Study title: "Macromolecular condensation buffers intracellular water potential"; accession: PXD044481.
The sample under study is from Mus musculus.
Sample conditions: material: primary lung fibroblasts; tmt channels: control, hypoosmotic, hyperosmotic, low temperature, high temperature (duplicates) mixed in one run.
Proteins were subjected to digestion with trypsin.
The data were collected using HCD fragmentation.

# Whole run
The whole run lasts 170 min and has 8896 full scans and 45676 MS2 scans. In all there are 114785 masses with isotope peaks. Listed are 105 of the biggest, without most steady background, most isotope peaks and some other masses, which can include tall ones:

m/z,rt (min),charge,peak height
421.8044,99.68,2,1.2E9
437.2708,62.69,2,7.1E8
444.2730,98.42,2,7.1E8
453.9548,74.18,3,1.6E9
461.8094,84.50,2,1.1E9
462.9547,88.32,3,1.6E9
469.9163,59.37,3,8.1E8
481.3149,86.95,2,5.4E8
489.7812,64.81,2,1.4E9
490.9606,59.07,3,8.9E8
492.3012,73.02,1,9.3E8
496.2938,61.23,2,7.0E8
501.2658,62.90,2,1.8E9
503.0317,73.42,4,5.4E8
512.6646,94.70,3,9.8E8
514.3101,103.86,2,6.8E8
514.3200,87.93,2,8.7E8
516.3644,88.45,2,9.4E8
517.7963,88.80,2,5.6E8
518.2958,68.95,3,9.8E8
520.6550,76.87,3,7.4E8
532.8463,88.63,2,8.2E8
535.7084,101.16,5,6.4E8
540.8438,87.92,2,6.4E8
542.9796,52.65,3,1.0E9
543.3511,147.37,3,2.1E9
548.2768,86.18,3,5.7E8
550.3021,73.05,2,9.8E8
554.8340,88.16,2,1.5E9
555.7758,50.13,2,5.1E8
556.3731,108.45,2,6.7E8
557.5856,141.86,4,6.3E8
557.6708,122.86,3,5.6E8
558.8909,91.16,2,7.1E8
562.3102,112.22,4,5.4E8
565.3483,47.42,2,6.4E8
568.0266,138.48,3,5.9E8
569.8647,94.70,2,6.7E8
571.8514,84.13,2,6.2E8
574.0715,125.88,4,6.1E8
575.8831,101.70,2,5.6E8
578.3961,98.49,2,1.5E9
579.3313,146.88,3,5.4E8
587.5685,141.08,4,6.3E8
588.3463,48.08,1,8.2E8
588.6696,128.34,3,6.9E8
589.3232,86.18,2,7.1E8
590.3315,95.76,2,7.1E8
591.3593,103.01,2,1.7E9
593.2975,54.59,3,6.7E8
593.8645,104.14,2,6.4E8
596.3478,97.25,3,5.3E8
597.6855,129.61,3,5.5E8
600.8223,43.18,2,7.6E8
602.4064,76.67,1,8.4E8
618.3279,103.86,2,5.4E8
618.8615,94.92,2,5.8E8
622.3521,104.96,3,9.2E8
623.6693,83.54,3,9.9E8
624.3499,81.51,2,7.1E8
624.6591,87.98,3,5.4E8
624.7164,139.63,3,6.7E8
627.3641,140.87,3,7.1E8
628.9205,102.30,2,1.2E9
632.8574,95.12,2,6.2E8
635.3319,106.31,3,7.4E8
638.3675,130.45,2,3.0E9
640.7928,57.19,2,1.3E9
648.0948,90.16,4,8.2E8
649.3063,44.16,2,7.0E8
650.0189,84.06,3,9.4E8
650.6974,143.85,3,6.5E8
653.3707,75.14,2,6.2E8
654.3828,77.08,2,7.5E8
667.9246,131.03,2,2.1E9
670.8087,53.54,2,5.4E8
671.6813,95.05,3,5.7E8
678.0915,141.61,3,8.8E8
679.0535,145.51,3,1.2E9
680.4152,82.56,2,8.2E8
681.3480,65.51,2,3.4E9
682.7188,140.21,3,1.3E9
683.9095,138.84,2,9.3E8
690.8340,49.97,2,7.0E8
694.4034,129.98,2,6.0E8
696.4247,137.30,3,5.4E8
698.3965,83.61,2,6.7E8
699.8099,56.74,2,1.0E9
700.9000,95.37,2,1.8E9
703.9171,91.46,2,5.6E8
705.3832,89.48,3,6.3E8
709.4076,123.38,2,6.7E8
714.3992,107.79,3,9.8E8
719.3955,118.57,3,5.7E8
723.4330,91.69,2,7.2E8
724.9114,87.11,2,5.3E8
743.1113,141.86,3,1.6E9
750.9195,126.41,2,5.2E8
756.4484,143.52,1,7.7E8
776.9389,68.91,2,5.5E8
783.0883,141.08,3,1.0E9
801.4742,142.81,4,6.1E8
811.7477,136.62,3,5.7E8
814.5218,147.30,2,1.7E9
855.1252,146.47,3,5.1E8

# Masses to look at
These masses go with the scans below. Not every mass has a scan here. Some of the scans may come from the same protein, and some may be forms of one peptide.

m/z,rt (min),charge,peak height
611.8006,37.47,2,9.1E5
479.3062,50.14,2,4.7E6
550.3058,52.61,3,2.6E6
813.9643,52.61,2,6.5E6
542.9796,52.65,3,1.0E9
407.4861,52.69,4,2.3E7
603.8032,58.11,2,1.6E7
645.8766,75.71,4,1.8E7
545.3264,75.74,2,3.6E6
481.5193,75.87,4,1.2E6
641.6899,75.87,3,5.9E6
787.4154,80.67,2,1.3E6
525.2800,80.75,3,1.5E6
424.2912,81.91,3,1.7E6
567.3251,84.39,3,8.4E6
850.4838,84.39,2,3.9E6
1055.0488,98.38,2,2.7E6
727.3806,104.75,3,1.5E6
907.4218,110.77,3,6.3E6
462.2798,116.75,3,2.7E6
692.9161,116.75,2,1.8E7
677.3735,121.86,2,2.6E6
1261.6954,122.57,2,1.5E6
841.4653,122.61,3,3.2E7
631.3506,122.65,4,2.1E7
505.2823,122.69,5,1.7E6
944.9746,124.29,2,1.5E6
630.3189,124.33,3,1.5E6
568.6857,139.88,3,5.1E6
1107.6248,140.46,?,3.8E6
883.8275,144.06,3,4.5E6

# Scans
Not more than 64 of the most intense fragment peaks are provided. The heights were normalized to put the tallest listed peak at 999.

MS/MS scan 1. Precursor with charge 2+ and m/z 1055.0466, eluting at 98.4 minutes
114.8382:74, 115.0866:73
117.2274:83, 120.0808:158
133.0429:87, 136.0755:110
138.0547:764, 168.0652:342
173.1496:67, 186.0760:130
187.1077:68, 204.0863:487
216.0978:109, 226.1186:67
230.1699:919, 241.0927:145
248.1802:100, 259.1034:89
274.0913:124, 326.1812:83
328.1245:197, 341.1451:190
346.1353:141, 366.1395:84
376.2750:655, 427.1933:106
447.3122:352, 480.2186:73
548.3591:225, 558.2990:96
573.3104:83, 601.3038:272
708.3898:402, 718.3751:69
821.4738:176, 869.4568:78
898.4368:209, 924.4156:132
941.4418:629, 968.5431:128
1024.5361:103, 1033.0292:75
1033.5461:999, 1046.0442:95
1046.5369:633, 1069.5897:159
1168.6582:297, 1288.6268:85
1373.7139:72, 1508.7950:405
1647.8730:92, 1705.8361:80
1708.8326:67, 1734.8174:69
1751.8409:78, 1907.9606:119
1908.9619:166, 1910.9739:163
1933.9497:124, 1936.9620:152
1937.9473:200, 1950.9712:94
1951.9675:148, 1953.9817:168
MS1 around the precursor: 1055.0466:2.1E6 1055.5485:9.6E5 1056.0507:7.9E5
Fragment ions: no assignments
Peptide: unknown

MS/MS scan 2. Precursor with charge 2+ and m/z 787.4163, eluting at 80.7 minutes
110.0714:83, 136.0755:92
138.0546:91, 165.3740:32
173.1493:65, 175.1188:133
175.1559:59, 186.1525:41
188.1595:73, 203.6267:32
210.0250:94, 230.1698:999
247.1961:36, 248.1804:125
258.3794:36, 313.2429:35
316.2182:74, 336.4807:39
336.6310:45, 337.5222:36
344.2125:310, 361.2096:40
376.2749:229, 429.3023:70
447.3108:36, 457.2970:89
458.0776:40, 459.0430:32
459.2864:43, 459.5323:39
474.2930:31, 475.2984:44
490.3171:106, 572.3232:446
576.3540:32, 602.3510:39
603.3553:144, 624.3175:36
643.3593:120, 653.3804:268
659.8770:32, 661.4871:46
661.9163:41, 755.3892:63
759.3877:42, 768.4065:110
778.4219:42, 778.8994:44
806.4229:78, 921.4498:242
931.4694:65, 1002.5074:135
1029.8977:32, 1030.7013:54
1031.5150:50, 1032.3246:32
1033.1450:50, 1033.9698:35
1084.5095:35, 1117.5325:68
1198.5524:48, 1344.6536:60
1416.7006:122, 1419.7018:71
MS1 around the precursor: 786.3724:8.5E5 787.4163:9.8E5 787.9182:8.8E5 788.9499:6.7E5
Fragment ions:
| m/z | ion |
|---|---|
| 376.27 | y1 +K[TMT6plex] |
| 490.32 | y2 +N |
| 653.38 | y3 +Y |
| 768.41 | y4 +D |
| 931.47 | y5 +Y |
| 1002.51 | y6 +A |
| 1117.53 | y7 +D |
| 344.21 | b1 +[TMT6plex]-N |
| 457.30 | b2 +L |
| 572.32 | b3 +D |
| 643.36 | b4 +A |
| 806.42 | b5 +Y |
| 921.45 | b6 +D |
| 1084.51 | b7 +Y |
| 1198.55 | b8 +N |
| 316.22 | a1 |
| 429.30 | a2 |
| 778.90 | p-NH3^2 |
| 136.08 | imm. Y |
| 230.17 | cleaved tag |
Peptide: [TMT6plex]-NLDAYDYNK[TMT6plex]
Match probability: 0.99
Protein: tRNA endonuclease ANKZF1 (Ankzf1, Q80UU1)

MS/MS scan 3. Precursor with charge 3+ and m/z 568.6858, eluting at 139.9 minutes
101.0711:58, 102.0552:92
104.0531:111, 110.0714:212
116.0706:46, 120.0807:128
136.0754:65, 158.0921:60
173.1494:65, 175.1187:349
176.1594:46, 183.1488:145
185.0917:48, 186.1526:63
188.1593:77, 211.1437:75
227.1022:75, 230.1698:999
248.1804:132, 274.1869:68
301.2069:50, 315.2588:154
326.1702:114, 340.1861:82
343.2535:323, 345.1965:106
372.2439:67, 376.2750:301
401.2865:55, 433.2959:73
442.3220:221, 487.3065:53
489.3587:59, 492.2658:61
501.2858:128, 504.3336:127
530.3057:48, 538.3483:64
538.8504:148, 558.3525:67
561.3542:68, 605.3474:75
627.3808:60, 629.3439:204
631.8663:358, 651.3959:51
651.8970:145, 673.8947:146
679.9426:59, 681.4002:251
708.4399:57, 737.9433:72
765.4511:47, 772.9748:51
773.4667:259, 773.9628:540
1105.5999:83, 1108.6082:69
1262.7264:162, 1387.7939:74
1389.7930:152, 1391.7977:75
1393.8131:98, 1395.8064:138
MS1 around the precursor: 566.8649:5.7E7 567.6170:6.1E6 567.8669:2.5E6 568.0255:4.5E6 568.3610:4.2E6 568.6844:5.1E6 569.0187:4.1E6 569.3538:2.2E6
Fragment ions:
| m/z | ion |
|---|---|
| 376.28 | y1 +K[TMT6plex] |
| 433.30 | y2 +G |
| 561.35 | y3 +Q |
| 1262.73 | y9 |
| 631.87 | y9^2 |
| 681.40 | y10^2 +V |
| 343.25 | b1 +[TMT6plex]-I |
| 442.32 | b2 +V |
| 315.26 | a1 |
| 101.07 | imm. Q |
| 230.17 | cleaved tag |
Peptide: [TMT6plex]-IVPNILLEQGK[TMT6plex], carrying a sodium ion in place of a proton (+21.982 Da) at an undetermined site
Match probability: 0.90
Protein: Citrate synthase, mitochondrial (Cs, Q9CZU6)

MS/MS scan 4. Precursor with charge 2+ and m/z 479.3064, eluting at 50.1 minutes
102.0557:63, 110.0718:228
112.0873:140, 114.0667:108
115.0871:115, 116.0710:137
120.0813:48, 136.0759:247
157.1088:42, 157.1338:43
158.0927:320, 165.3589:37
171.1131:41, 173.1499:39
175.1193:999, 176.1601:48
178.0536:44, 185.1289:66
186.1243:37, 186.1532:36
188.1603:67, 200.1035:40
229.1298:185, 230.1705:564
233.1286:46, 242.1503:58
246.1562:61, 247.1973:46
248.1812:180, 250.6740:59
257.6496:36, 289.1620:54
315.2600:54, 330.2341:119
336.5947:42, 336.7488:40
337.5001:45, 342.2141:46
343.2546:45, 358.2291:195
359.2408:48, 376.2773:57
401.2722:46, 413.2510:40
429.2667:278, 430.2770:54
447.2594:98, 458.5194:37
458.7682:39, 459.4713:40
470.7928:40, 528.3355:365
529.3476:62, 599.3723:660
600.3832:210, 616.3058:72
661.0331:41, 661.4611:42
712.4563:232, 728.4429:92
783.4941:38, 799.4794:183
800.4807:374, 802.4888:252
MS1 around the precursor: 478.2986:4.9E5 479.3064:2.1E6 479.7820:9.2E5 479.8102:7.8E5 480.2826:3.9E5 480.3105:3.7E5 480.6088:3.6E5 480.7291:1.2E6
Fragment ions:
| m/z | ion |
|---|---|
| 175.12 | y1 +R |
| 246.16 | y2 +A |
| 359.24 | y3 +L |
| 430.28 | y4 +A |
| 529.35 | y5 +V |
| 600.38 | y6 +A |
| 358.23 | b1 +[TMT6plex]-Q |
| 429.27 | b2 +A |
| 528.34 | b3 +V |
| 599.37 | b4 +A |
| 712.46 | b5 +L |
| 783.49 | b6 +A |
| 157.11 | y1-H2O |
| 158.09 | y1-NH3 |
| 229.13 | y2-NH3 |
| 342.21 | y3-NH3 |
| 413.25 | y4-NH3 |
| 330.23 | a1 |
| 401.27 | a2 |
| 470.79 | p-NH3^2 |
| 157.13 | internal-AL-CO |
| 171.11 | internal-AV |
| 185.13 | internal-AL |
| 242.15 | internal-AVA |
| 112.09 | imm. R-NH3 |
| 230.17 | cleaved tag |
Peptide: [TMT6plex]-QAVALAR
Match probability: 0.99
Protein: Antigen peptide transporter 1 (Tap1, P21958)

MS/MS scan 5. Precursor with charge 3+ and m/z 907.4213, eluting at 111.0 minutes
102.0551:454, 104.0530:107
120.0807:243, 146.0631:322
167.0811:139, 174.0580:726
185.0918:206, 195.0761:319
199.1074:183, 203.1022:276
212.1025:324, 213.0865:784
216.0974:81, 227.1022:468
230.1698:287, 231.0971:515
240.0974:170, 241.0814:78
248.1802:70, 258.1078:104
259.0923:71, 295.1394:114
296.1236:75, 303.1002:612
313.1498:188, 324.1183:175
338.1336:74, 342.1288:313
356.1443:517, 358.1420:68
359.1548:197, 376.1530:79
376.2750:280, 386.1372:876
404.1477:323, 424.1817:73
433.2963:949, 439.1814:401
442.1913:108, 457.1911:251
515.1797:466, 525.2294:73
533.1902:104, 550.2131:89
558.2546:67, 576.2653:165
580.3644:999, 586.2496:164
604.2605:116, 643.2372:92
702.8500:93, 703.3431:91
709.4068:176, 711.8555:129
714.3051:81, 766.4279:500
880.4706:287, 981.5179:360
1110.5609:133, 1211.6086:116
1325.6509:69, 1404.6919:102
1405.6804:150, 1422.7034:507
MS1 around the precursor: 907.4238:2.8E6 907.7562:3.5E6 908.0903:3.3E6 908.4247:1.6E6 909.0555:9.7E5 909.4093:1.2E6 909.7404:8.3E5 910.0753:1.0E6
Fragment ions: no assignments
Peptide: none found

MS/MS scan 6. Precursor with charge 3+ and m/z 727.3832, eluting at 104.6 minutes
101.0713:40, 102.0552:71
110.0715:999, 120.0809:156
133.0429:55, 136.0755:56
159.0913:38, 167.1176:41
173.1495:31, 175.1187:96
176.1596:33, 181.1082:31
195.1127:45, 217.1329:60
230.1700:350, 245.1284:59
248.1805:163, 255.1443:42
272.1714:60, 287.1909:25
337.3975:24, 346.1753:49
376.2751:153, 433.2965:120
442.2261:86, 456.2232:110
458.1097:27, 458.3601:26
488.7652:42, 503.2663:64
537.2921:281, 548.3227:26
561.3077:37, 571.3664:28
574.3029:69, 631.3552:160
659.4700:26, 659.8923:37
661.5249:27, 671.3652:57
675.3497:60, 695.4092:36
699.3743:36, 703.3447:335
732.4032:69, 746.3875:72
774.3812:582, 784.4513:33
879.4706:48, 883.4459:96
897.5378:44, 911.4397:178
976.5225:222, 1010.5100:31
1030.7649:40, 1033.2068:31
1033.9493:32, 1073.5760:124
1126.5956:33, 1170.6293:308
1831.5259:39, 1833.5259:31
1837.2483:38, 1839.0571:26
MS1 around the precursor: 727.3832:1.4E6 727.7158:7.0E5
Fragment ions:
| m/z | ion |
|---|---|
| 175.12 | y1 +R |
| 272.17 | y2 +P |
| 631.36 | y5 +PYV |
| 732.40 | y6 +T |
| 879.47 | y7 +F |
| 976.52 | y8 +P |
| 488.77 | y8^2 |
| 1073.58 | y9 +P |
| 537.29 | y9^2 |
| 1170.63 | y10 +P |
| 287.19 | b1 +[TMT6plex]-G |
| 503.27 | b3 +SE |
| 574.30 | b4 +A |
| 703.34 | b5 +E |
| 774.38 | b6 +A |
| 911.44 | b7 +H |
| 456.22 | b7^2 |
| 1010.51 | b8 +V |
| 255.14 | y2-NH3 |
| 675.35 | a5 |
| 746.39 | a6 |
| 883.45 | a7 |
| 167.12 | internal-PP-CO |
| 195.11 | internal-PP |
| 217.13 | internal-PF-CO |
| 245.13 | internal-PF |
| 346.18 | internal-PFT |
| 102.06 | imm. E |
| 110.07 | imm. H |
| 120.08 | imm. F |
| 136.08 | imm. Y |
| 230.17 | cleaved tag |
Peptide: [TMT6plex]-GSEAEAHVPPPFTPYVPR
Match probability: 0.99
Protein: Mechanosensitive cation channel TMEM63A (Tmem63a, Q91YT8)

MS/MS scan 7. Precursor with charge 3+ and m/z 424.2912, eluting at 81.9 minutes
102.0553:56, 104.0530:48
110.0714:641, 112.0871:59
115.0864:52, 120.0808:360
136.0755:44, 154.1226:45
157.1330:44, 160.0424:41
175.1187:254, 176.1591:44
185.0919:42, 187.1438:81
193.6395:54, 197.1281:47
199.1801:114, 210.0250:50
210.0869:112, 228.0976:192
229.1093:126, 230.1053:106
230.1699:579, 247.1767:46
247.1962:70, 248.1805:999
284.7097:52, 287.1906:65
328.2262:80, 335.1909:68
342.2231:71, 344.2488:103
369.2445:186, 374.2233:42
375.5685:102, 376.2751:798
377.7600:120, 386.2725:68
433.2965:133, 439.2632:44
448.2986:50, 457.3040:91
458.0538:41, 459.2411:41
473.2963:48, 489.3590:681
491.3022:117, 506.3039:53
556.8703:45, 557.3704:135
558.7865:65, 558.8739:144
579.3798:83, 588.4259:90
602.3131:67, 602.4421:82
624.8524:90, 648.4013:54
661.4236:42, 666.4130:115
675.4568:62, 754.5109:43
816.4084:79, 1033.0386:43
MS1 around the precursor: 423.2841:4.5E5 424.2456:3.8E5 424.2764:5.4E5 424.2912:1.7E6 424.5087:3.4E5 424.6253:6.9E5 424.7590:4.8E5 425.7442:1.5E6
Fragment ions:
| m/z | ion |
|---|---|
| 376.28 | y1 +K[TMT6plex] |
| 489.36 | y2 +L |
| 588.43 | y3 +V |
| 675.46 | y4 +S |
| 386.27 | b1 +[TMT6plex]-R |
| 193.64 | b1^2 |
| 342.22 | b4^2 +PLS |
| 448.30 | b6^2 +VL |
| 579.38 | b3-NH3 |
| 666.41 | b4-NH3 |
| 112.09 | imm. R-NH3 |
| 230.17 | cleaved tag |
Peptide: [TMT6plex]-RPLSVLK[TMT6plex]
Match probability: 0.99
Protein: Mitotic checkpoint serine/threonine-protein kinase BUB1 beta (Bub1b, Q9Z1S0)

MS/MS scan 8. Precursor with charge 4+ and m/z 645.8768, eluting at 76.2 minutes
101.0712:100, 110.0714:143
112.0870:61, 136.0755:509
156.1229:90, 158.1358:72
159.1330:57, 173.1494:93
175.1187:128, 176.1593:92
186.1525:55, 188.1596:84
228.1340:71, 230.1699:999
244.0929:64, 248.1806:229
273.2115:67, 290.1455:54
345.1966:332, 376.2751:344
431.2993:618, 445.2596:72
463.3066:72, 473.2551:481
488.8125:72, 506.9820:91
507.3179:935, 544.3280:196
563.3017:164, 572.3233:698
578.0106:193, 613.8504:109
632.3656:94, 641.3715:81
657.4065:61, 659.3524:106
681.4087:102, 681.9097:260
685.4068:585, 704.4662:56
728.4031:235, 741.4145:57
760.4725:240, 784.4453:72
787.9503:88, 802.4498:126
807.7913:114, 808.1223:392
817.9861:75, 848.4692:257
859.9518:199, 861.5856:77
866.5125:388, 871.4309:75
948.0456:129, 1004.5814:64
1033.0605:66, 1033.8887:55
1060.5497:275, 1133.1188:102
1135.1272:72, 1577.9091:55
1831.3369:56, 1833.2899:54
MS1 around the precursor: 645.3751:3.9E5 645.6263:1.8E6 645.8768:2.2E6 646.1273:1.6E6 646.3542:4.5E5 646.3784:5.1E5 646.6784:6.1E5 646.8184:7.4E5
Fragment ions: no assignments
Peptide: unknown

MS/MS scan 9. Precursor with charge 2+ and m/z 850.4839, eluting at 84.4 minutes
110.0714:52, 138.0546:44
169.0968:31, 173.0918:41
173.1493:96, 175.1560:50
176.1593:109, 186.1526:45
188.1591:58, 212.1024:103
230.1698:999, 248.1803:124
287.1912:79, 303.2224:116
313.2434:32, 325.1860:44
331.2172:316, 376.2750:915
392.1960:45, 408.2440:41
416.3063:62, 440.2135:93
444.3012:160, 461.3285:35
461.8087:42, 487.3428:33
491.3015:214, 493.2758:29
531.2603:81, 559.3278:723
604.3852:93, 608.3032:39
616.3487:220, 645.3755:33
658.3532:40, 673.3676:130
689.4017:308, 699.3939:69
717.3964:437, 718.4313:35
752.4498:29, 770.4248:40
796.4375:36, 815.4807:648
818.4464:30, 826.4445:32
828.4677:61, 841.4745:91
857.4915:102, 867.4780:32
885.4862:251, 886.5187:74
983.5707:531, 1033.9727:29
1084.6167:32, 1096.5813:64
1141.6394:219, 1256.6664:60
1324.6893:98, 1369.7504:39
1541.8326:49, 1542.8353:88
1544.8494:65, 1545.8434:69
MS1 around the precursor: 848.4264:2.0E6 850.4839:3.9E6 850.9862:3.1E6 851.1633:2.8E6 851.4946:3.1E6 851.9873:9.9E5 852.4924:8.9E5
Fragment ions:
| m/z | ion |
|---|---|
| 376.28 | y1 +K[TMT6plex] |
| 491.30 | y2 +D |
| 604.39 | y3 +I |
| 718.43 | y4 +N |
| 815.48 | y5 +P |
| 886.52 | y6 +A |
| 983.57 | y7 +P |
| 1084.62 | y8 +T |
| 1141.64 | y9 +G |
| 1256.67 | y10 +D |
| 1369.75 | y11 +L |
| 331.22 | b1 +[TMT6plex]-T |
| 444.30 | b2 +L |
| 559.33 | b3 +D |
| 616.35 | b4 +G |
| 717.40 | b5 +T |
| 885.49 | b7 +PA |
| 1096.58 | b9 +PN |
| 1324.69 | b11 +ID |
| 796.44 | b6-H2O |
| 867.48 | b7-H2O |
| 303.22 | a1 |
| 416.31 | a2 |
| 689.40 | a5 |
| 857.49 | a7 |
| 841.47 | p-H2O^2 |
| 169.10 | internal-PA |
| 212.10 | internal-PN |
| 325.19 | internal-PNI |
| 440.21 | internal-PNID |
| 493.28 | internal-PAPNI |
| 608.30 | internal-PAPNID |
| 230.17 | cleaved tag |
Peptide: [TMT6plex]-TLDGTPAPNIDK[TMT6plex]
Match probability: 0.99
Protein: Aminopeptidase N (Anpep, P97449)

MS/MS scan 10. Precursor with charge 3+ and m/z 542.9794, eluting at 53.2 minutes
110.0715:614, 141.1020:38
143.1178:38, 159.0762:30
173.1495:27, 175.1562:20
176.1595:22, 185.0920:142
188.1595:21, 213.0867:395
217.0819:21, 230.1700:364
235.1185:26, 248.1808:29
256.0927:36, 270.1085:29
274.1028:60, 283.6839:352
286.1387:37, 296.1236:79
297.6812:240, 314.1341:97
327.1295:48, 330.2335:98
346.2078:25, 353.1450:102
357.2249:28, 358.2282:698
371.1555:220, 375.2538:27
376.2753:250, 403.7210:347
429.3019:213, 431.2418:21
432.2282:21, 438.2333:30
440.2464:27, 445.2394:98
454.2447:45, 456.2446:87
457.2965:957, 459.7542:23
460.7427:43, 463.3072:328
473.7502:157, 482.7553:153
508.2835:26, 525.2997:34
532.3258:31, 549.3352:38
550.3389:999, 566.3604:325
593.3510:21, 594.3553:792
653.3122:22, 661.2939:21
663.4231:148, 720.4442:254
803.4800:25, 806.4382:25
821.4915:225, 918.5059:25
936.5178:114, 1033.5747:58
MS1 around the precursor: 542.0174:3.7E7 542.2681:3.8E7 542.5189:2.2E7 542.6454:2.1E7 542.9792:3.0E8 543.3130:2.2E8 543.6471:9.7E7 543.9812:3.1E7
Fragment ions:
| m/z | ion |
|---|---|
| 376.28 | y1 +K[TMT6plex] |
| 463.31 | y2 +S |
| 550.34 | y3 +S |
| 663.42 | y4 +I |
| 720.44 | y5 +G |
| 821.49 | y6 +T |
| 936.52 | y7 +D |
| 1033.57 | y8 +P |
| 358.23 | b1 +[TMT6plex]-Q |
| 457.30 | b2 +V |
| 594.36 | b3 +H |
| 297.68 | b3^2 |
| 346.21 | b4^2 +P |
| 806.44 | b5 +D |
| 403.72 | b5^2 |
| 454.24 | b6^2 +T |
| 482.76 | b7^2 +G |
| 532.33 | y3-H2O |
| 803.48 | y6-H2O |
| 918.51 | y7-H2O |
| 459.75 | y7-H2O^2 |
| 508.28 | y8-H2O^2 |
| 445.24 | b6-H2O^2 |
| 473.75 | b7-H2O^2 |
| 330.23 | a1 |
| 429.30 | a2 |
| 566.36 | a3 |
| 159.08 | internal-TG |
| 185.09 | internal-PD-CO |
| 213.09 | internal-PD |
| 217.08 | internal-DT |
| 235.12 | internal-HP |
| 256.09 | internal-DTG-H2O |
| 274.10 | internal-DTG |
| 296.12 | internal-PDT-H2O |
| 314.13 | internal-PDT |
| 371.16 | internal-PDTG |
| 110.07 | imm. H |
| 230.17 | cleaved tag |
Peptide: [TMT6plex]-QVHPDTGISSK[TMT6plex]
Match probability: 0.99
Protein: H2B.U histone 2 (H2bu2, Q9D2U9) (or a close relative)

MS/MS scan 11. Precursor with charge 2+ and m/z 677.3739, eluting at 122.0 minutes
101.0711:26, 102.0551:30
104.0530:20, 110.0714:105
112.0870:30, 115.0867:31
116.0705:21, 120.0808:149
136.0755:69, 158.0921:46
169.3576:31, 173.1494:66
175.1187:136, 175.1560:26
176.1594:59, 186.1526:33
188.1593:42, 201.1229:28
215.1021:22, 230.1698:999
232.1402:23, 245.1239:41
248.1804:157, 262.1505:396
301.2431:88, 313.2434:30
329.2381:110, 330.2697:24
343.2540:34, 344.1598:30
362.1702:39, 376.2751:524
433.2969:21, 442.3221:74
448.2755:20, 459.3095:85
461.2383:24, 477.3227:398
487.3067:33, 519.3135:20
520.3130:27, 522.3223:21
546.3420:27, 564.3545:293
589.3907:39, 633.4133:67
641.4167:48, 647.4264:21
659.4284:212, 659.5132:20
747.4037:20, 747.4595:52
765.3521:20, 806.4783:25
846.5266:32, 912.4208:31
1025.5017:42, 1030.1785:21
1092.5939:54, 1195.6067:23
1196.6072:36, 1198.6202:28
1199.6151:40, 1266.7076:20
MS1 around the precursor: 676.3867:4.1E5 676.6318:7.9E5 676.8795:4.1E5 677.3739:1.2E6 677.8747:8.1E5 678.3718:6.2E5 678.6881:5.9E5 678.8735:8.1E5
Fragment ions:
| m/z | ion |
|---|---|
| 175.12 | y1 +R |
| 262.15 | y2 +S |
| 765.35 | y7 |
| 912.42 | y8 +F |
| 1025.50 | y9 +L |
| 329.24 | b1 +[TMT6plex]-V |
| 442.32 | b2 +L |
| 589.39 | b3 +F |
| 747.46 | b5 +TG |
| 846.53 | b6 +V |
| 1092.59 | b8 +MD |
| 158.09 | y1-NH3 |
| 245.12 | y2-NH3 |
| 301.24 | a1 |
| 104.05 | imm. M |
| 112.09 | imm. R-NH3 |
| 120.08 | imm. F |
| 230.17 | cleaved tag |
Peptide: [TMT6plex]-VLFTGVMDSR
Match probability: 0.99
Protein: Mediator of DNA damage checkpoint protein 1 (Mdc1, Q5PSV9)

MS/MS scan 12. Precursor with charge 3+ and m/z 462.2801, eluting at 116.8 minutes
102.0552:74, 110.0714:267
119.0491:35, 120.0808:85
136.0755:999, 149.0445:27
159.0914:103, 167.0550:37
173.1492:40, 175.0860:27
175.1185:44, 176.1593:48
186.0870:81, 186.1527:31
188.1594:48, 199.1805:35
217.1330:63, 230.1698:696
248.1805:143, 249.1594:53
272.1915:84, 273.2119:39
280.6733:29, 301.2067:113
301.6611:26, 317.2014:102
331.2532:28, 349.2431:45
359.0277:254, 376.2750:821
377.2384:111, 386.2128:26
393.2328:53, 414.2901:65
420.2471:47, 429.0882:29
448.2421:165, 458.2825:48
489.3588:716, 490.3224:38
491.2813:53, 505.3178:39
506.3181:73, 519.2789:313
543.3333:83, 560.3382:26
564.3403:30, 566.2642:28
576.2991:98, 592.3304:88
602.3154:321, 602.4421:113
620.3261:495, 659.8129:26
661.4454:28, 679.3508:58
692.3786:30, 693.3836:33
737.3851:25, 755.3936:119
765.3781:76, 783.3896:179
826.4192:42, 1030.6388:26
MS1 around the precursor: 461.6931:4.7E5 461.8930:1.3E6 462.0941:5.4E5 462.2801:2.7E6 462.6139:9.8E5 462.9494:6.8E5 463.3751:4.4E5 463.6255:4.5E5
Fragment ions:
| m/z | ion |
|---|---|
| 376.28 | y1 +K[TMT6plex] |
| 489.36 | y2 +L |
| 602.44 | y3 +I |
| 317.20 | b1 +[TMT6plex]-S |
| 448.24 | b2 +M |
| 519.28 | b3 +A |
| 620.33 | b4 +T |
| 783.39 | b5 +Y |
| 602.32 | b4-H2O |
| 765.38 | b5-H2O |
| 420.25 | a2 |
| 491.28 | a3 |
| 592.33 | a4 |
| 755.39 | a5 |
| 136.08 | imm. Y |
| 230.17 | cleaved tag |
Peptide: [TMT6plex]-SMATYILK[TMT6plex]
Match probability: 0.99
Protein: Mechanosensitive cation channel TMEM63A (Tmem63a, Q91YT8)

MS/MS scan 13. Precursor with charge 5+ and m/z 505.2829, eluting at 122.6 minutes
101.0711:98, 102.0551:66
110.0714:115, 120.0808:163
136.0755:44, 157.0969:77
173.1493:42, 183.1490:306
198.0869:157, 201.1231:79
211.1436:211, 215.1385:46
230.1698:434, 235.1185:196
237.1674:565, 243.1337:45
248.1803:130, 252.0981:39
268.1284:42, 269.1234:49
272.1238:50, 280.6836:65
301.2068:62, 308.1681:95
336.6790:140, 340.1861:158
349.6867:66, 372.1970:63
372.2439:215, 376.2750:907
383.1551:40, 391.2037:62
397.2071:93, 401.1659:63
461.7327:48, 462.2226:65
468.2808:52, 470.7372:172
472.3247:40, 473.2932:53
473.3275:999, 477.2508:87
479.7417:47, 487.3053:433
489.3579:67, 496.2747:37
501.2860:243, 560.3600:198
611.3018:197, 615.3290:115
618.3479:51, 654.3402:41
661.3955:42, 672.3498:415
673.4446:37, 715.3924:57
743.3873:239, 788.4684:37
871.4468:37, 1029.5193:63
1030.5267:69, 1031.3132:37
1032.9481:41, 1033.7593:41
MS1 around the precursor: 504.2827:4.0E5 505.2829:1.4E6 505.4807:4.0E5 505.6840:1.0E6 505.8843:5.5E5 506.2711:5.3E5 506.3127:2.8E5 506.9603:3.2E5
Fragment ions:
| m/z | ion |
|---|---|
| 376.28 | y1 +K[TMT6plex] |
| 473.33 | y2 +P |
| 237.17 | y2^2 |
| 560.36 | y3 +S |
| 280.68 | y3^2 |
| 673.44 | y4 +I |
| 788.47 | y5 +D |
| 301.21 | b1 +[TMT6plex]-A |
| 372.24 | b2 +A |
| 501.29 | b3 +E |
| 615.33 | b4 +N |
| 672.35 | b5 +G |
| 743.39 | b6 +A |
| 871.45 | b7 +Q |
| 1029.52 | b9 +SA |
| 654.34 | b5-H2O |
| 473.29 | a3 |
| 715.39 | a6 |
| 157.10 | internal-GV |
| 183.15 | internal-PL-CO |
| 201.12 | internal-IS |
| 211.14 | internal-PL |
| 215.14 | internal-LE-CO |
| 243.13 | internal-LE |
| 272.12 | internal-GVD |
| 340.19 | internal-PLE |
| 397.21 | internal-PLEG |
| 401.17 | internal-EGVD |
| 496.27 | internal-PLEGV |
| 611.30 | internal-PLEGVD |
| 101.07 | imm. Q |
| 102.06 | imm. E |
| 230.17 | cleaved tag |
| 1030.53 | b9 M+1 |
Peptide: [TMT6plex]-AAENGAQSAPLPLEGVDISPK[TMT6plex]
Match probability: 0.99
Protein: Peptidyl-prolyl cis-trans isomerase FKBP4 (Fkbp4, P30416)

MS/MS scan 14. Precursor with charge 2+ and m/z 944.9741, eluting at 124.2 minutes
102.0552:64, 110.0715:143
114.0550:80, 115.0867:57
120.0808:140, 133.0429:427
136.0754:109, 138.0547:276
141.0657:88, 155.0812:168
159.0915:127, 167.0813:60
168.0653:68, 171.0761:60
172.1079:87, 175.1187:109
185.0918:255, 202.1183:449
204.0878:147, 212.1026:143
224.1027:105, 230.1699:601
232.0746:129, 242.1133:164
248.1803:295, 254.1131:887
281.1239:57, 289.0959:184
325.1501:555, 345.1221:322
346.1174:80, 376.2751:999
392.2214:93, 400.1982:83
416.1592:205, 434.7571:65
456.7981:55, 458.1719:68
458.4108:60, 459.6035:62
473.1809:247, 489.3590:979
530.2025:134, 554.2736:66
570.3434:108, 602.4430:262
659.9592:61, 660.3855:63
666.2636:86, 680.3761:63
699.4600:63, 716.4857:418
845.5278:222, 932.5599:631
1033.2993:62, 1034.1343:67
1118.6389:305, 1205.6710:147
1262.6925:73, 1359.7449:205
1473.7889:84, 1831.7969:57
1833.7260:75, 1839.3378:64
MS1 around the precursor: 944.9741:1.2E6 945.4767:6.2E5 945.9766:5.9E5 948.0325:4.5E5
Fragment ions:
| m/z | ion |
|---|---|
| 376.28 | y1 +K[TMT6plex] |
| 489.36 | y2 +L |
| 602.44 | y3 +I |
| 716.49 | y4 +N |
| 845.53 | y5 +E |
| 932.56 | y6 +S |
| 1118.64 | y7 +W |
| 1205.67 | y8 +S |
| 1262.69 | y9 +G |
| 1359.74 | y10 +P |
| 680.38 | y10^2 |
| 1473.79 | y12 +GG |
| 114.06 | b1 +[Acetyl]-A |
| 185.09 | b2 +A |
| 345.12 | b3 +C[Carbamidomethyl] |
| 416.16 | b4 +A |
| 473.18 | b5 +G |
| 530.20 | b6 +G |
| 699.46 | y4-NH3 |
| 167.08 | b2-H2O |
| 666.26 | b8-H2O |
| 155.08 | internal-GP |
| 212.10 | internal-GGP |
| 224.10 | internal-PGS-H2O |
| 232.07 | internal-AC[Carbamidomethyl] |
| 242.11 | internal-PGS |
| 289.10 | internal-C[Carbamidomethyl]AG |
| 346.12 | internal-C[Carbamidomethyl]AGG |
| 102.06 | imm. E |
| 133.04 | imm. C(cam) |
| 159.09 | imm. W |
| 230.17 | cleaved tag |
Peptide: [Acetyl]-AAC[Carbamidomethyl]AGGPGSWSENILK[TMT6plex]
Match probability: 0.99
Protein: Protein FAM151B (Fam151b, D3YUE4)

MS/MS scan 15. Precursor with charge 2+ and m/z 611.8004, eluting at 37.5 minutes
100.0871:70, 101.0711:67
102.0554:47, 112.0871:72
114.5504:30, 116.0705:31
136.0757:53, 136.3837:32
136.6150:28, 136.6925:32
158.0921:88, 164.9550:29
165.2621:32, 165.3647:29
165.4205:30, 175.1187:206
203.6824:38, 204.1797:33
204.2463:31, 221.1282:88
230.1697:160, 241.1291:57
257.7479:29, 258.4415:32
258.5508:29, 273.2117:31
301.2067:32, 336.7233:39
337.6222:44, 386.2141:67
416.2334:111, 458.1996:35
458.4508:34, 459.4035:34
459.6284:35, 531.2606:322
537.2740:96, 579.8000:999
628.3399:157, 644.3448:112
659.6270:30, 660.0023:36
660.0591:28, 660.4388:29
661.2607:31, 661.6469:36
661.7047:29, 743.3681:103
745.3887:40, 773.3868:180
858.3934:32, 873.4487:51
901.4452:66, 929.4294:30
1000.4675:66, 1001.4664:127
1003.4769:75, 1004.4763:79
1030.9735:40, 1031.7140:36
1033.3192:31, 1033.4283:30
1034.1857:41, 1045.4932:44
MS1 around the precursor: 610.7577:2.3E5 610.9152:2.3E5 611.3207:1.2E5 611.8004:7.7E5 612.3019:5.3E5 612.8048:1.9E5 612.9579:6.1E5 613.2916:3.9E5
Fragment ions:
| m/z | ion |
|---|---|
| 175.12 | y1 +R |
| 301.21 | b1 +[TMT6plex]-A |
| 416.23 | b2 +D |
| 531.26 | b3 +D |
| 644.34 | b4 +I |
| 773.39 | b5 +E |
| 901.45 | b6 +Q |
| 158.09 | y1-NH3 |
| 386.21 | y3-CH4SO |
| 628.34 | y5-CH4SO |
| 743.37 | y6-CH4SO |
| 858.39 | y7-CH4SO |
| 273.21 | a1 |
| 745.39 | a5 |
| 873.45 | a6 |
| 579.80 | p-CH4SO^2 |
| 101.07 | imm. Q |
| 102.06 | imm. E |
| 112.09 | imm. R-NH3 |
| 230.17 | cleaved tag |
Peptide: [TMT6plex]-ADDIEQM[Oxidation]R
Match probability: 0.99
Protein: TBC1 domain family member 9B (Tbc1d9b, Q5SVR0)

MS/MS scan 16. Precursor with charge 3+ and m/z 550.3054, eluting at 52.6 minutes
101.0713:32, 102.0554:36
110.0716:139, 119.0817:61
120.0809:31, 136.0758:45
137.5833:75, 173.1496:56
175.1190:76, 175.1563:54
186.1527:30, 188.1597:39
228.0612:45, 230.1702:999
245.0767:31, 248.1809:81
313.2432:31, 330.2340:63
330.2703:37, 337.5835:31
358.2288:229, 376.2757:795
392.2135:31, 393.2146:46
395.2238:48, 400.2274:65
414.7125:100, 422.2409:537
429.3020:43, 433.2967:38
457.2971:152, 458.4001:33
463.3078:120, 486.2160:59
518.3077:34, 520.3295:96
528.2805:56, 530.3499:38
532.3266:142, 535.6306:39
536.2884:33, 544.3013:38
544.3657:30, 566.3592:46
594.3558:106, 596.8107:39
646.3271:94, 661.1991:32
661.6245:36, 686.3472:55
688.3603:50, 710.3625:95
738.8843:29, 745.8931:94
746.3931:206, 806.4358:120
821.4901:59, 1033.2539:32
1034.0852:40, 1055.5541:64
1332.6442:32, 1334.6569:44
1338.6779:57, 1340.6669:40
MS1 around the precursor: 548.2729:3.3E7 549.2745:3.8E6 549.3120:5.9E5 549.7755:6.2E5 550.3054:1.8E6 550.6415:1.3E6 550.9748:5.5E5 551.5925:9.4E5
Against scan 10, the neutral mass is about 21.98 Da heavier. Shared peaks include scan 10's b1, b2, b3, y1, y2 and y6. Shifted by that mass, divided by the ion's charge: scan 10's b5^2 to 414.71, y8 to 1055.55.
Fragment ions:
| m/z | ion |
|---|---|
| 376.28 | y1 +K[TMT6plex] |
| 463.31 | y2 +S |
| 821.49 | y6 |
| 1055.55 | y8 +PD[Cation:Na] |
| 528.28 | y8^2 |
| 596.81 | y9^2 +H |
| 358.23 | b1 +[TMT6plex]-Q |
| 457.30 | b2 +V |
| 594.36 | b3 +H |
| 414.71 | b5^2 +PD[Cation:Na] |
| 532.33 | y3-H2O |
| 330.23 | a1 |
| 429.30 | a2 |
| 566.36 | a3 |
| 544.30 | p-H2O^3 |
| 101.07 | imm. Q |
| 110.07 | imm. H |
| 230.17 | cleaved tag |
Peptide: [TMT6plex]-QVHPDTGISSK[TMT6plex] with a sodium ion in place of a proton (+21.982 Da); the site is not settled
Match probability: 0.90
Protein: H2B.U histone 2 (H2bu2, Q9D2U9) (or a close relative)

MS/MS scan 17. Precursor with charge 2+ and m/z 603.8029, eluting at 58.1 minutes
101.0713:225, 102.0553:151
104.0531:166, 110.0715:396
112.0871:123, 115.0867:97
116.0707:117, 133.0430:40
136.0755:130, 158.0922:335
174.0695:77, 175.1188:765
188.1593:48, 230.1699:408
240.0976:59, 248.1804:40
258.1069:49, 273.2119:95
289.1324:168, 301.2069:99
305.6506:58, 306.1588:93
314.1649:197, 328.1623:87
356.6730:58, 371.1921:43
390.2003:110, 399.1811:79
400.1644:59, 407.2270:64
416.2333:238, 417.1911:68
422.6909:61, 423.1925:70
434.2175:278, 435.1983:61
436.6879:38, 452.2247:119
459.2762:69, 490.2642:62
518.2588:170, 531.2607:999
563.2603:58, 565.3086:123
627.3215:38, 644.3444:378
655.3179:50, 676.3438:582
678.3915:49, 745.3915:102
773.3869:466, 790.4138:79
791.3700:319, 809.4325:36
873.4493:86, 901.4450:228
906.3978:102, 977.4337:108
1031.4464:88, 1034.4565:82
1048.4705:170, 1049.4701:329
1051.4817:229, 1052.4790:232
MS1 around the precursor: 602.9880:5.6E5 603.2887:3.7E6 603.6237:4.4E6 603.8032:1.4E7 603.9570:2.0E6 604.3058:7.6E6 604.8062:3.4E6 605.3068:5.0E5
Compared with scan 15, this peptide measures about 15.99 Da lighter. Recurring here: scan 15's b1, b2, b3, b4, b5, b6 and y1.
Fragment ions:
| m/z | ion |
|---|---|
| 175.12 | y1 +R |
| 306.16 | y2 +M |
| 434.22 | y3 +Q |
| 563.26 | y4 +E |
| 676.34 | y5 +I |
| 791.37 | y6 +D |
| 906.40 | y7 +D |
| 301.21 | b1 +[TMT6plex]-A |
| 416.23 | b2 +D |
| 531.26 | b3 +D |
| 644.34 | b4 +I |
| 773.39 | b5 +E |
| 901.45 | b6 +Q |
| 158.09 | y1-NH3 |
| 289.13 | y2-NH3 |
| 417.19 | y3-NH3 |
| 273.21 | a1 |
| 745.39 | a5 |
| 873.45 | a6 |
| 240.10 | internal-EQ-H2O |
| 258.11 | internal-EQ |
| 371.19 | internal-IEQ |
| 101.07 | imm. Q |
| 102.06 | imm. E |
| 104.05 | imm. M |
| 112.09 | imm. R-NH3 |
| 230.17 | cleaved tag |
Peptide: [TMT6plex]-ADDIEQMR
Match probability: 0.99
Protein: TBC1 domain family member 9B (Tbc1d9b, Q5SVR0)

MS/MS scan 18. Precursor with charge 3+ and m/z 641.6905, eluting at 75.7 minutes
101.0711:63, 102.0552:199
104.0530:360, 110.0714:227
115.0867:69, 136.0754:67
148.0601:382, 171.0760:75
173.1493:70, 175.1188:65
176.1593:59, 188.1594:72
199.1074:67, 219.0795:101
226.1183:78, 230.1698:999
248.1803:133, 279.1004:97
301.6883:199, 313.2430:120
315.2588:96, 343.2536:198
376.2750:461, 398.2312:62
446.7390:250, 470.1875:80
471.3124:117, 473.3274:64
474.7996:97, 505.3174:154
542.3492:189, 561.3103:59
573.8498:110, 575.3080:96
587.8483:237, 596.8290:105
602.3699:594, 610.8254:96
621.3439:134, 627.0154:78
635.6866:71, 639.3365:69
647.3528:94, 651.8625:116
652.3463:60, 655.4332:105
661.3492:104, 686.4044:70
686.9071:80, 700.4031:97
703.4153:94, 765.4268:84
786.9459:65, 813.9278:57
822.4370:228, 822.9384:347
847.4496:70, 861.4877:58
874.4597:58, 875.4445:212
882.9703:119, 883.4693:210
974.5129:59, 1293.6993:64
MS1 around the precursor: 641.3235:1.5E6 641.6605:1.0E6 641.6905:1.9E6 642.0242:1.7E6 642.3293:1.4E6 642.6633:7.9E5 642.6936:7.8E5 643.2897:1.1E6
Fragment ions:
| m/z | ion |
|---|---|
| 376.28 | y1 +K[TMT6plex] |
| 505.32 | y2 +E |
| 602.37 | y3 +P |
| 301.69 | y3^2 |
| 703.42 | y4 +T |
| 861.49 | y6 +SA |
| 651.86 | y10^2 |
| 343.25 | b1 +[TMT6plex]-L |
| 621.34 | b3 +YD |
| 446.74 | b5^2 +RD |
| 575.31 | b8^2 +VAS |
| 610.83 | b9^2 +A |
| 661.35 | b10^2 +T |
| 874.46 | b5-H2O |
| 875.44 | b5-NH3 |
| 974.51 | b6-NH3 |
| 652.35 | b10-H2O^2 |
| 315.26 | a1 |
| 635.69 | p-H2O^3 |
| 102.06 | imm. E |
| 136.08 | imm. Y |
| 230.17 | cleaved tag |
Peptide: [TMT6plex]-LYDRDVASATPEK[TMT6plex]
Match probability: 0.99
Protein: Polymerase delta-interacting protein 2 (Poldip2, Q91VA6)

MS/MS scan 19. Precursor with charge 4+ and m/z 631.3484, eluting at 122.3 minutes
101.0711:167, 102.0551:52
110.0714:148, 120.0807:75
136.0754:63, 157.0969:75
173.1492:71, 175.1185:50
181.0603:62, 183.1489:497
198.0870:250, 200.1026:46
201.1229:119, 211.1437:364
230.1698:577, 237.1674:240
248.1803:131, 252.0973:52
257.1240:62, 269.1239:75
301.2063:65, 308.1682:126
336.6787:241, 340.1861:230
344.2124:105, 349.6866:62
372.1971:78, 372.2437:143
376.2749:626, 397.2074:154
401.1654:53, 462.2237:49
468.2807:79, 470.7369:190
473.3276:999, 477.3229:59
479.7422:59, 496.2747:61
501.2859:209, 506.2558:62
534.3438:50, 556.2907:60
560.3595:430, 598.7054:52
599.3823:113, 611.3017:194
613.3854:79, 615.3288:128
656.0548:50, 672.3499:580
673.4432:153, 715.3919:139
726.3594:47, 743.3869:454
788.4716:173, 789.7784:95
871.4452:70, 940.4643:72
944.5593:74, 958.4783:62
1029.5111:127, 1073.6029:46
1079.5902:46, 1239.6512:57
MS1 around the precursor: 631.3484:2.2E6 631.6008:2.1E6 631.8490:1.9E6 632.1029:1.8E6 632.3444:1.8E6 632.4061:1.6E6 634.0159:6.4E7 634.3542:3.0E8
Same neutral mass as scan 13, at another charge and at about the same time. Recurring here: that scan's b7, b9, y1, y2, y2^2, y3, y4 and y5.
Fragment ions:
| m/z | ion |
|---|---|
| 376.27 | y1 +K[TMT6plex] |
| 473.33 | y2 +P |
| 237.17 | y2^2 |
| 560.36 | y3 +S |
| 673.44 | y4 +I |
| 788.47 | y5 +D |
| 944.56 | y7 +GV |
| 1073.60 | y8 +E |
| 301.21 | b1 +[TMT6plex]-A |
| 372.24 | b2 +A |
| 501.29 | b3 +E |
| 615.33 | b4 +N |
| 672.35 | b5 +G |
| 743.39 | b6 +A |
| 871.45 | b7 +Q |
| 958.48 | b8 +S |
| 1029.51 | b9 +A |
| 1239.65 | b11 +PL |
| 726.36 | b6-NH3 |
| 940.46 | b8-H2O |
| 715.39 | a6 |
| 157.10 | internal-GV |
| 183.15 | internal-PL-CO |
| 200.10 | internal-AQ |
| 201.12 | internal-IS |
| 211.14 | internal-PL |
| 257.12 | internal-GAQ |
| 340.19 | internal-PLE |
| 397.21 | internal-PLEG |
| 401.17 | internal-EGVD |
| 496.27 | internal-PLEGV |
| 611.30 | internal-PLEGVD |
| 101.07 | imm. Q |
| 102.06 | imm. E |
| 230.17 | cleaved tag |
Peptide: [TMT6plex]-AAENGAQSAPLPLEGVDISPK[TMT6plex]
Match probability: 0.99
Protein: Peptidyl-prolyl cis-trans isomerase FKBP4 (Fkbp4, P30416)

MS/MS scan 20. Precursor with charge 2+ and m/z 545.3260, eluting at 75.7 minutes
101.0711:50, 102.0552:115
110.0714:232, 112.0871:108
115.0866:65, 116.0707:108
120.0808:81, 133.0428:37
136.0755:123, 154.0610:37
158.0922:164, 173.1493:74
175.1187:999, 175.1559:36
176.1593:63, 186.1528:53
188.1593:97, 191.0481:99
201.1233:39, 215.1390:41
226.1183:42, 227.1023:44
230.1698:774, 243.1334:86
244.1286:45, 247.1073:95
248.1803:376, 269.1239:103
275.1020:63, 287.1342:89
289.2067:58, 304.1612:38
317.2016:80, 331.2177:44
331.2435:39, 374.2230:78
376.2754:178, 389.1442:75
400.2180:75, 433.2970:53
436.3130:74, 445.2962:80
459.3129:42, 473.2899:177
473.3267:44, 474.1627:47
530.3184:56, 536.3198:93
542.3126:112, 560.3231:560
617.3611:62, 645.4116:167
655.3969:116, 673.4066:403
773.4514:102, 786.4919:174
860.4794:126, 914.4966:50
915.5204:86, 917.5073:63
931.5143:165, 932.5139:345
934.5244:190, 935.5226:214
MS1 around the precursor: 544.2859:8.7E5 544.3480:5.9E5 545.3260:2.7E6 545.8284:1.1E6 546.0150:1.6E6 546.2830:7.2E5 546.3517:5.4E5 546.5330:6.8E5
Fragment ions:
| m/z | ion |
|---|---|
| 175.12 | y1 +R |
| 304.16 | y2 +E |
| 617.36 | y5 +SIL |
| 773.45 | y7 +GV |
| 317.20 | b1 +[TMT6plex]-S |
| 374.22 | b2 +G |
| 473.29 | b3 +V |
| 560.32 | b4 +S |
| 673.41 | b5 +I |
| 786.49 | b6 +L |
| 158.09 | y1-NH3 |
| 287.13 | y2-NH3 |
| 400.22 | y3-NH3 |
| 542.31 | b4-H2O |
| 655.40 | b5-H2O |
| 289.21 | a1 |
| 445.30 | a3 |
| 645.41 | a5 |
| 536.32 | p-H2O^2 |
| 201.12 | internal-SI |
| 215.14 | internal-LE-CO |
| 226.12 | internal-GVS-H2O |
| 243.13 | internal-LE |
| 244.13 | internal-GVS |
| 102.06 | imm. E |
| 112.09 | imm. R-NH3 |
| 230.17 | cleaved tag |
Peptide: [TMT6plex]-SGVSILER
Match probability: 0.99
Protein: DnaJ homolog subfamily C member 16 (Dnajc16, Q80TN4)

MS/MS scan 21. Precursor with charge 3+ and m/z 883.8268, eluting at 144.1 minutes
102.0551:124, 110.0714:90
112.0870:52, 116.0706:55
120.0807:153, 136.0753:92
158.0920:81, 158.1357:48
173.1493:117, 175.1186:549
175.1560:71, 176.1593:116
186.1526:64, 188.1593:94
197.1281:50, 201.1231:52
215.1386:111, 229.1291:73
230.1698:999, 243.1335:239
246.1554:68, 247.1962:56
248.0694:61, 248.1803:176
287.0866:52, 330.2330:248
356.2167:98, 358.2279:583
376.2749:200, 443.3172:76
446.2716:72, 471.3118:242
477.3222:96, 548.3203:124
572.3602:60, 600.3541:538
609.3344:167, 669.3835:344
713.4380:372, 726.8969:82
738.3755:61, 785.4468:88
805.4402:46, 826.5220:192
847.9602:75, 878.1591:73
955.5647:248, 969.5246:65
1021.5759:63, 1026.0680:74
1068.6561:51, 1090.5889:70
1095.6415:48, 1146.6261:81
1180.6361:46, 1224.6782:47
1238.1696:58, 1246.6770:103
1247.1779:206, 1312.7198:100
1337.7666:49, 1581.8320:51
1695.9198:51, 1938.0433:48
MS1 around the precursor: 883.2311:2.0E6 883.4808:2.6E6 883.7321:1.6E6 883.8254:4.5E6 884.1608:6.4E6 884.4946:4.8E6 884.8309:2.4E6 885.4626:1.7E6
Fragment ions:
| m/z | ion |
|---|---|
| 175.12 | y1 +R |
| 246.16 | y2 +A |
| 446.27 | y4 +SL |
| 609.33 | y5 +Y |
| 738.38 | y6 +E |
| 1095.64 | y7 +K[TMT6plex] |
| 548.32 | y7^2 |
| 1224.68 | y8 +E |
| 1337.77 | y9 +L |
| 669.38 | y9^2 |
| 726.90 | y10^2 +D |
| 1581.83 | y11 +E |
| 847.96 | y12^2 +L |
| 1146.63 | y17^2 |
| 358.23 | b1 +[TMT6plex]-Q |
| 471.31 | b2 +I |
| 600.35 | b3 +E |
| 713.44 | b4 +I |
| 826.52 | b5 +L |
| 955.56 | b6 +E |
| 1068.66 | b7 +L |
| 1312.72 | b9 +ED |
| 158.09 | y1-NH3 |
| 229.13 | y2-NH3 |
| 330.23 | a1 |
| 443.32 | a2 |
| 572.36 | a3 |
| 878.16 | p-NH3^3 |
| 201.12 | internal-SL |
| 215.14 | internal-IE-CO |
| 243.13 | internal-IE |
| 356.22 | internal-IEI |
| 102.06 | imm. E |
| 112.09 | imm. R-NH3 |
| 136.08 | imm. Y |
| 230.17 | cleaved tag |
Peptide: [TMT6plex]-QIEILELEDLEK[TMT6plex]EYSLAR
Match probability: 0.99
Protein: Nuclear pore complex protein Nup160 (Nup160, Q9Z0W3)

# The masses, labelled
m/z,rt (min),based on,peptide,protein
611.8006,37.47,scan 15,[TMT6plex]-ADDIEQM[Oxidation]R,Tbc1d9b
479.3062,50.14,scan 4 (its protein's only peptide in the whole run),[TMT6plex]-QAVALAR,Tap1 (rests on one peptide)
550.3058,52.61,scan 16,[TMT6plex]-QVHPDTGISSK[TMT6plex] + a sodium ion in place of a proton (+21.982 Da) (site open),H2bu2 (or a close relative)
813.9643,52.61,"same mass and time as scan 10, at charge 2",[TMT6plex]-QVHPDTGISSK[TMT6plex],H2bu2 (or a close relative)
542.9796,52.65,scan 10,[TMT6plex]-QVHPDTGISSK[TMT6plex],H2bu2 (or a close relative)
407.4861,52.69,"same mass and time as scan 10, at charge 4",[TMT6plex]-QVHPDTGISSK[TMT6plex],H2bu2 (or a close relative)
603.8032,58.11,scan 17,[TMT6plex]-ADDIEQMR,Tbc1d9b
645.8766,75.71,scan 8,unlabelled,-
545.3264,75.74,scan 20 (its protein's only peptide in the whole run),[TMT6plex]-SGVSILER,Dnajc16 (rests on one peptide)
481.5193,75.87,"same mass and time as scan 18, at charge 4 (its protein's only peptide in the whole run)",[TMT6plex]-LYDRDVASATPEK[TMT6plex],Poldip2 (rests on one peptide)
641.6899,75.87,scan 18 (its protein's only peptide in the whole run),[TMT6plex]-LYDRDVASATPEK[TMT6plex],Poldip2 (rests on one peptide)
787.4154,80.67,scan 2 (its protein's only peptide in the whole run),[TMT6plex]-NLDAYDYNK[TMT6plex],Ankzf1 (rests on one peptide)
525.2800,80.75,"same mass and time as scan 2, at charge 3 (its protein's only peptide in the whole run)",[TMT6plex]-NLDAYDYNK[TMT6plex],Ankzf1 (rests on one peptide)
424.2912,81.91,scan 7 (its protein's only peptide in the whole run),[TMT6plex]-RPLSVLK[TMT6plex],Bub1b (rests on one peptide)
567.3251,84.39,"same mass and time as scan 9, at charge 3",[TMT6plex]-TLDGTPAPNIDK[TMT6plex],Anpep
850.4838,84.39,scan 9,[TMT6plex]-TLDGTPAPNIDK[TMT6plex],Anpep
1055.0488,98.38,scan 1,unlabelled,-
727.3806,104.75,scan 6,[TMT6plex]-GSEAEAHVPPPFTPYVPR,Tmem63a
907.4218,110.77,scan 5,unlabelled,-
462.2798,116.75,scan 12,[TMT6plex]-SMATYILK[TMT6plex],Tmem63a
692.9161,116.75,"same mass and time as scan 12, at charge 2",[TMT6plex]-SMATYILK[TMT6plex],Tmem63a
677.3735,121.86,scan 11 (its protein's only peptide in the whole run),[TMT6plex]-VLFTGVMDSR,Mdc1 (rests on one peptide)
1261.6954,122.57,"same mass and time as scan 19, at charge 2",[TMT6plex]-AAENGAQSAPLPLEGVDISPK[TMT6plex],Fkbp4
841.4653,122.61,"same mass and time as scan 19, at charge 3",[TMT6plex]-AAENGAQSAPLPLEGVDISPK[TMT6plex],Fkbp4
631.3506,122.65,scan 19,[TMT6plex]-AAENGAQSAPLPLEGVDISPK[TMT6plex],Fkbp4
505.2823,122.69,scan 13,[TMT6plex]-AAENGAQSAPLPLEGVDISPK[TMT6plex],Fkbp4
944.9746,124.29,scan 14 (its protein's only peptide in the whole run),[Acetyl]-AAC[Carbamidomethyl]AGGPGSWSENILK[TMT6plex],Fam151b (rests on one peptide)
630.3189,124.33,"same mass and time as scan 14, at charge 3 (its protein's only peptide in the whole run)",[Acetyl]-AAC[Carbamidomethyl]AGGPGSWSENILK[TMT6plex],Fam151b (rests on one peptide)
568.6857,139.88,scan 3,[TMT6plex]-IVPNILLEQGK[TMT6plex] with a sodium ion in place of a proton (+21.982 Da) (unlocalised),Cs
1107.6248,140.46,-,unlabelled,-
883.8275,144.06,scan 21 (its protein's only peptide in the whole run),[TMT6plex]-QIEILELEDLEK[TMT6plex]EYSLAR,Nup160 (rests on one peptide)

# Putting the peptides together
- Scans 6 and 12: 2 peptides of Mechanosensitive cation channel TMEM63A (Tmem63a, Q91YT8). These scans cover residues 357-364 and 737-754 of its 804 residues.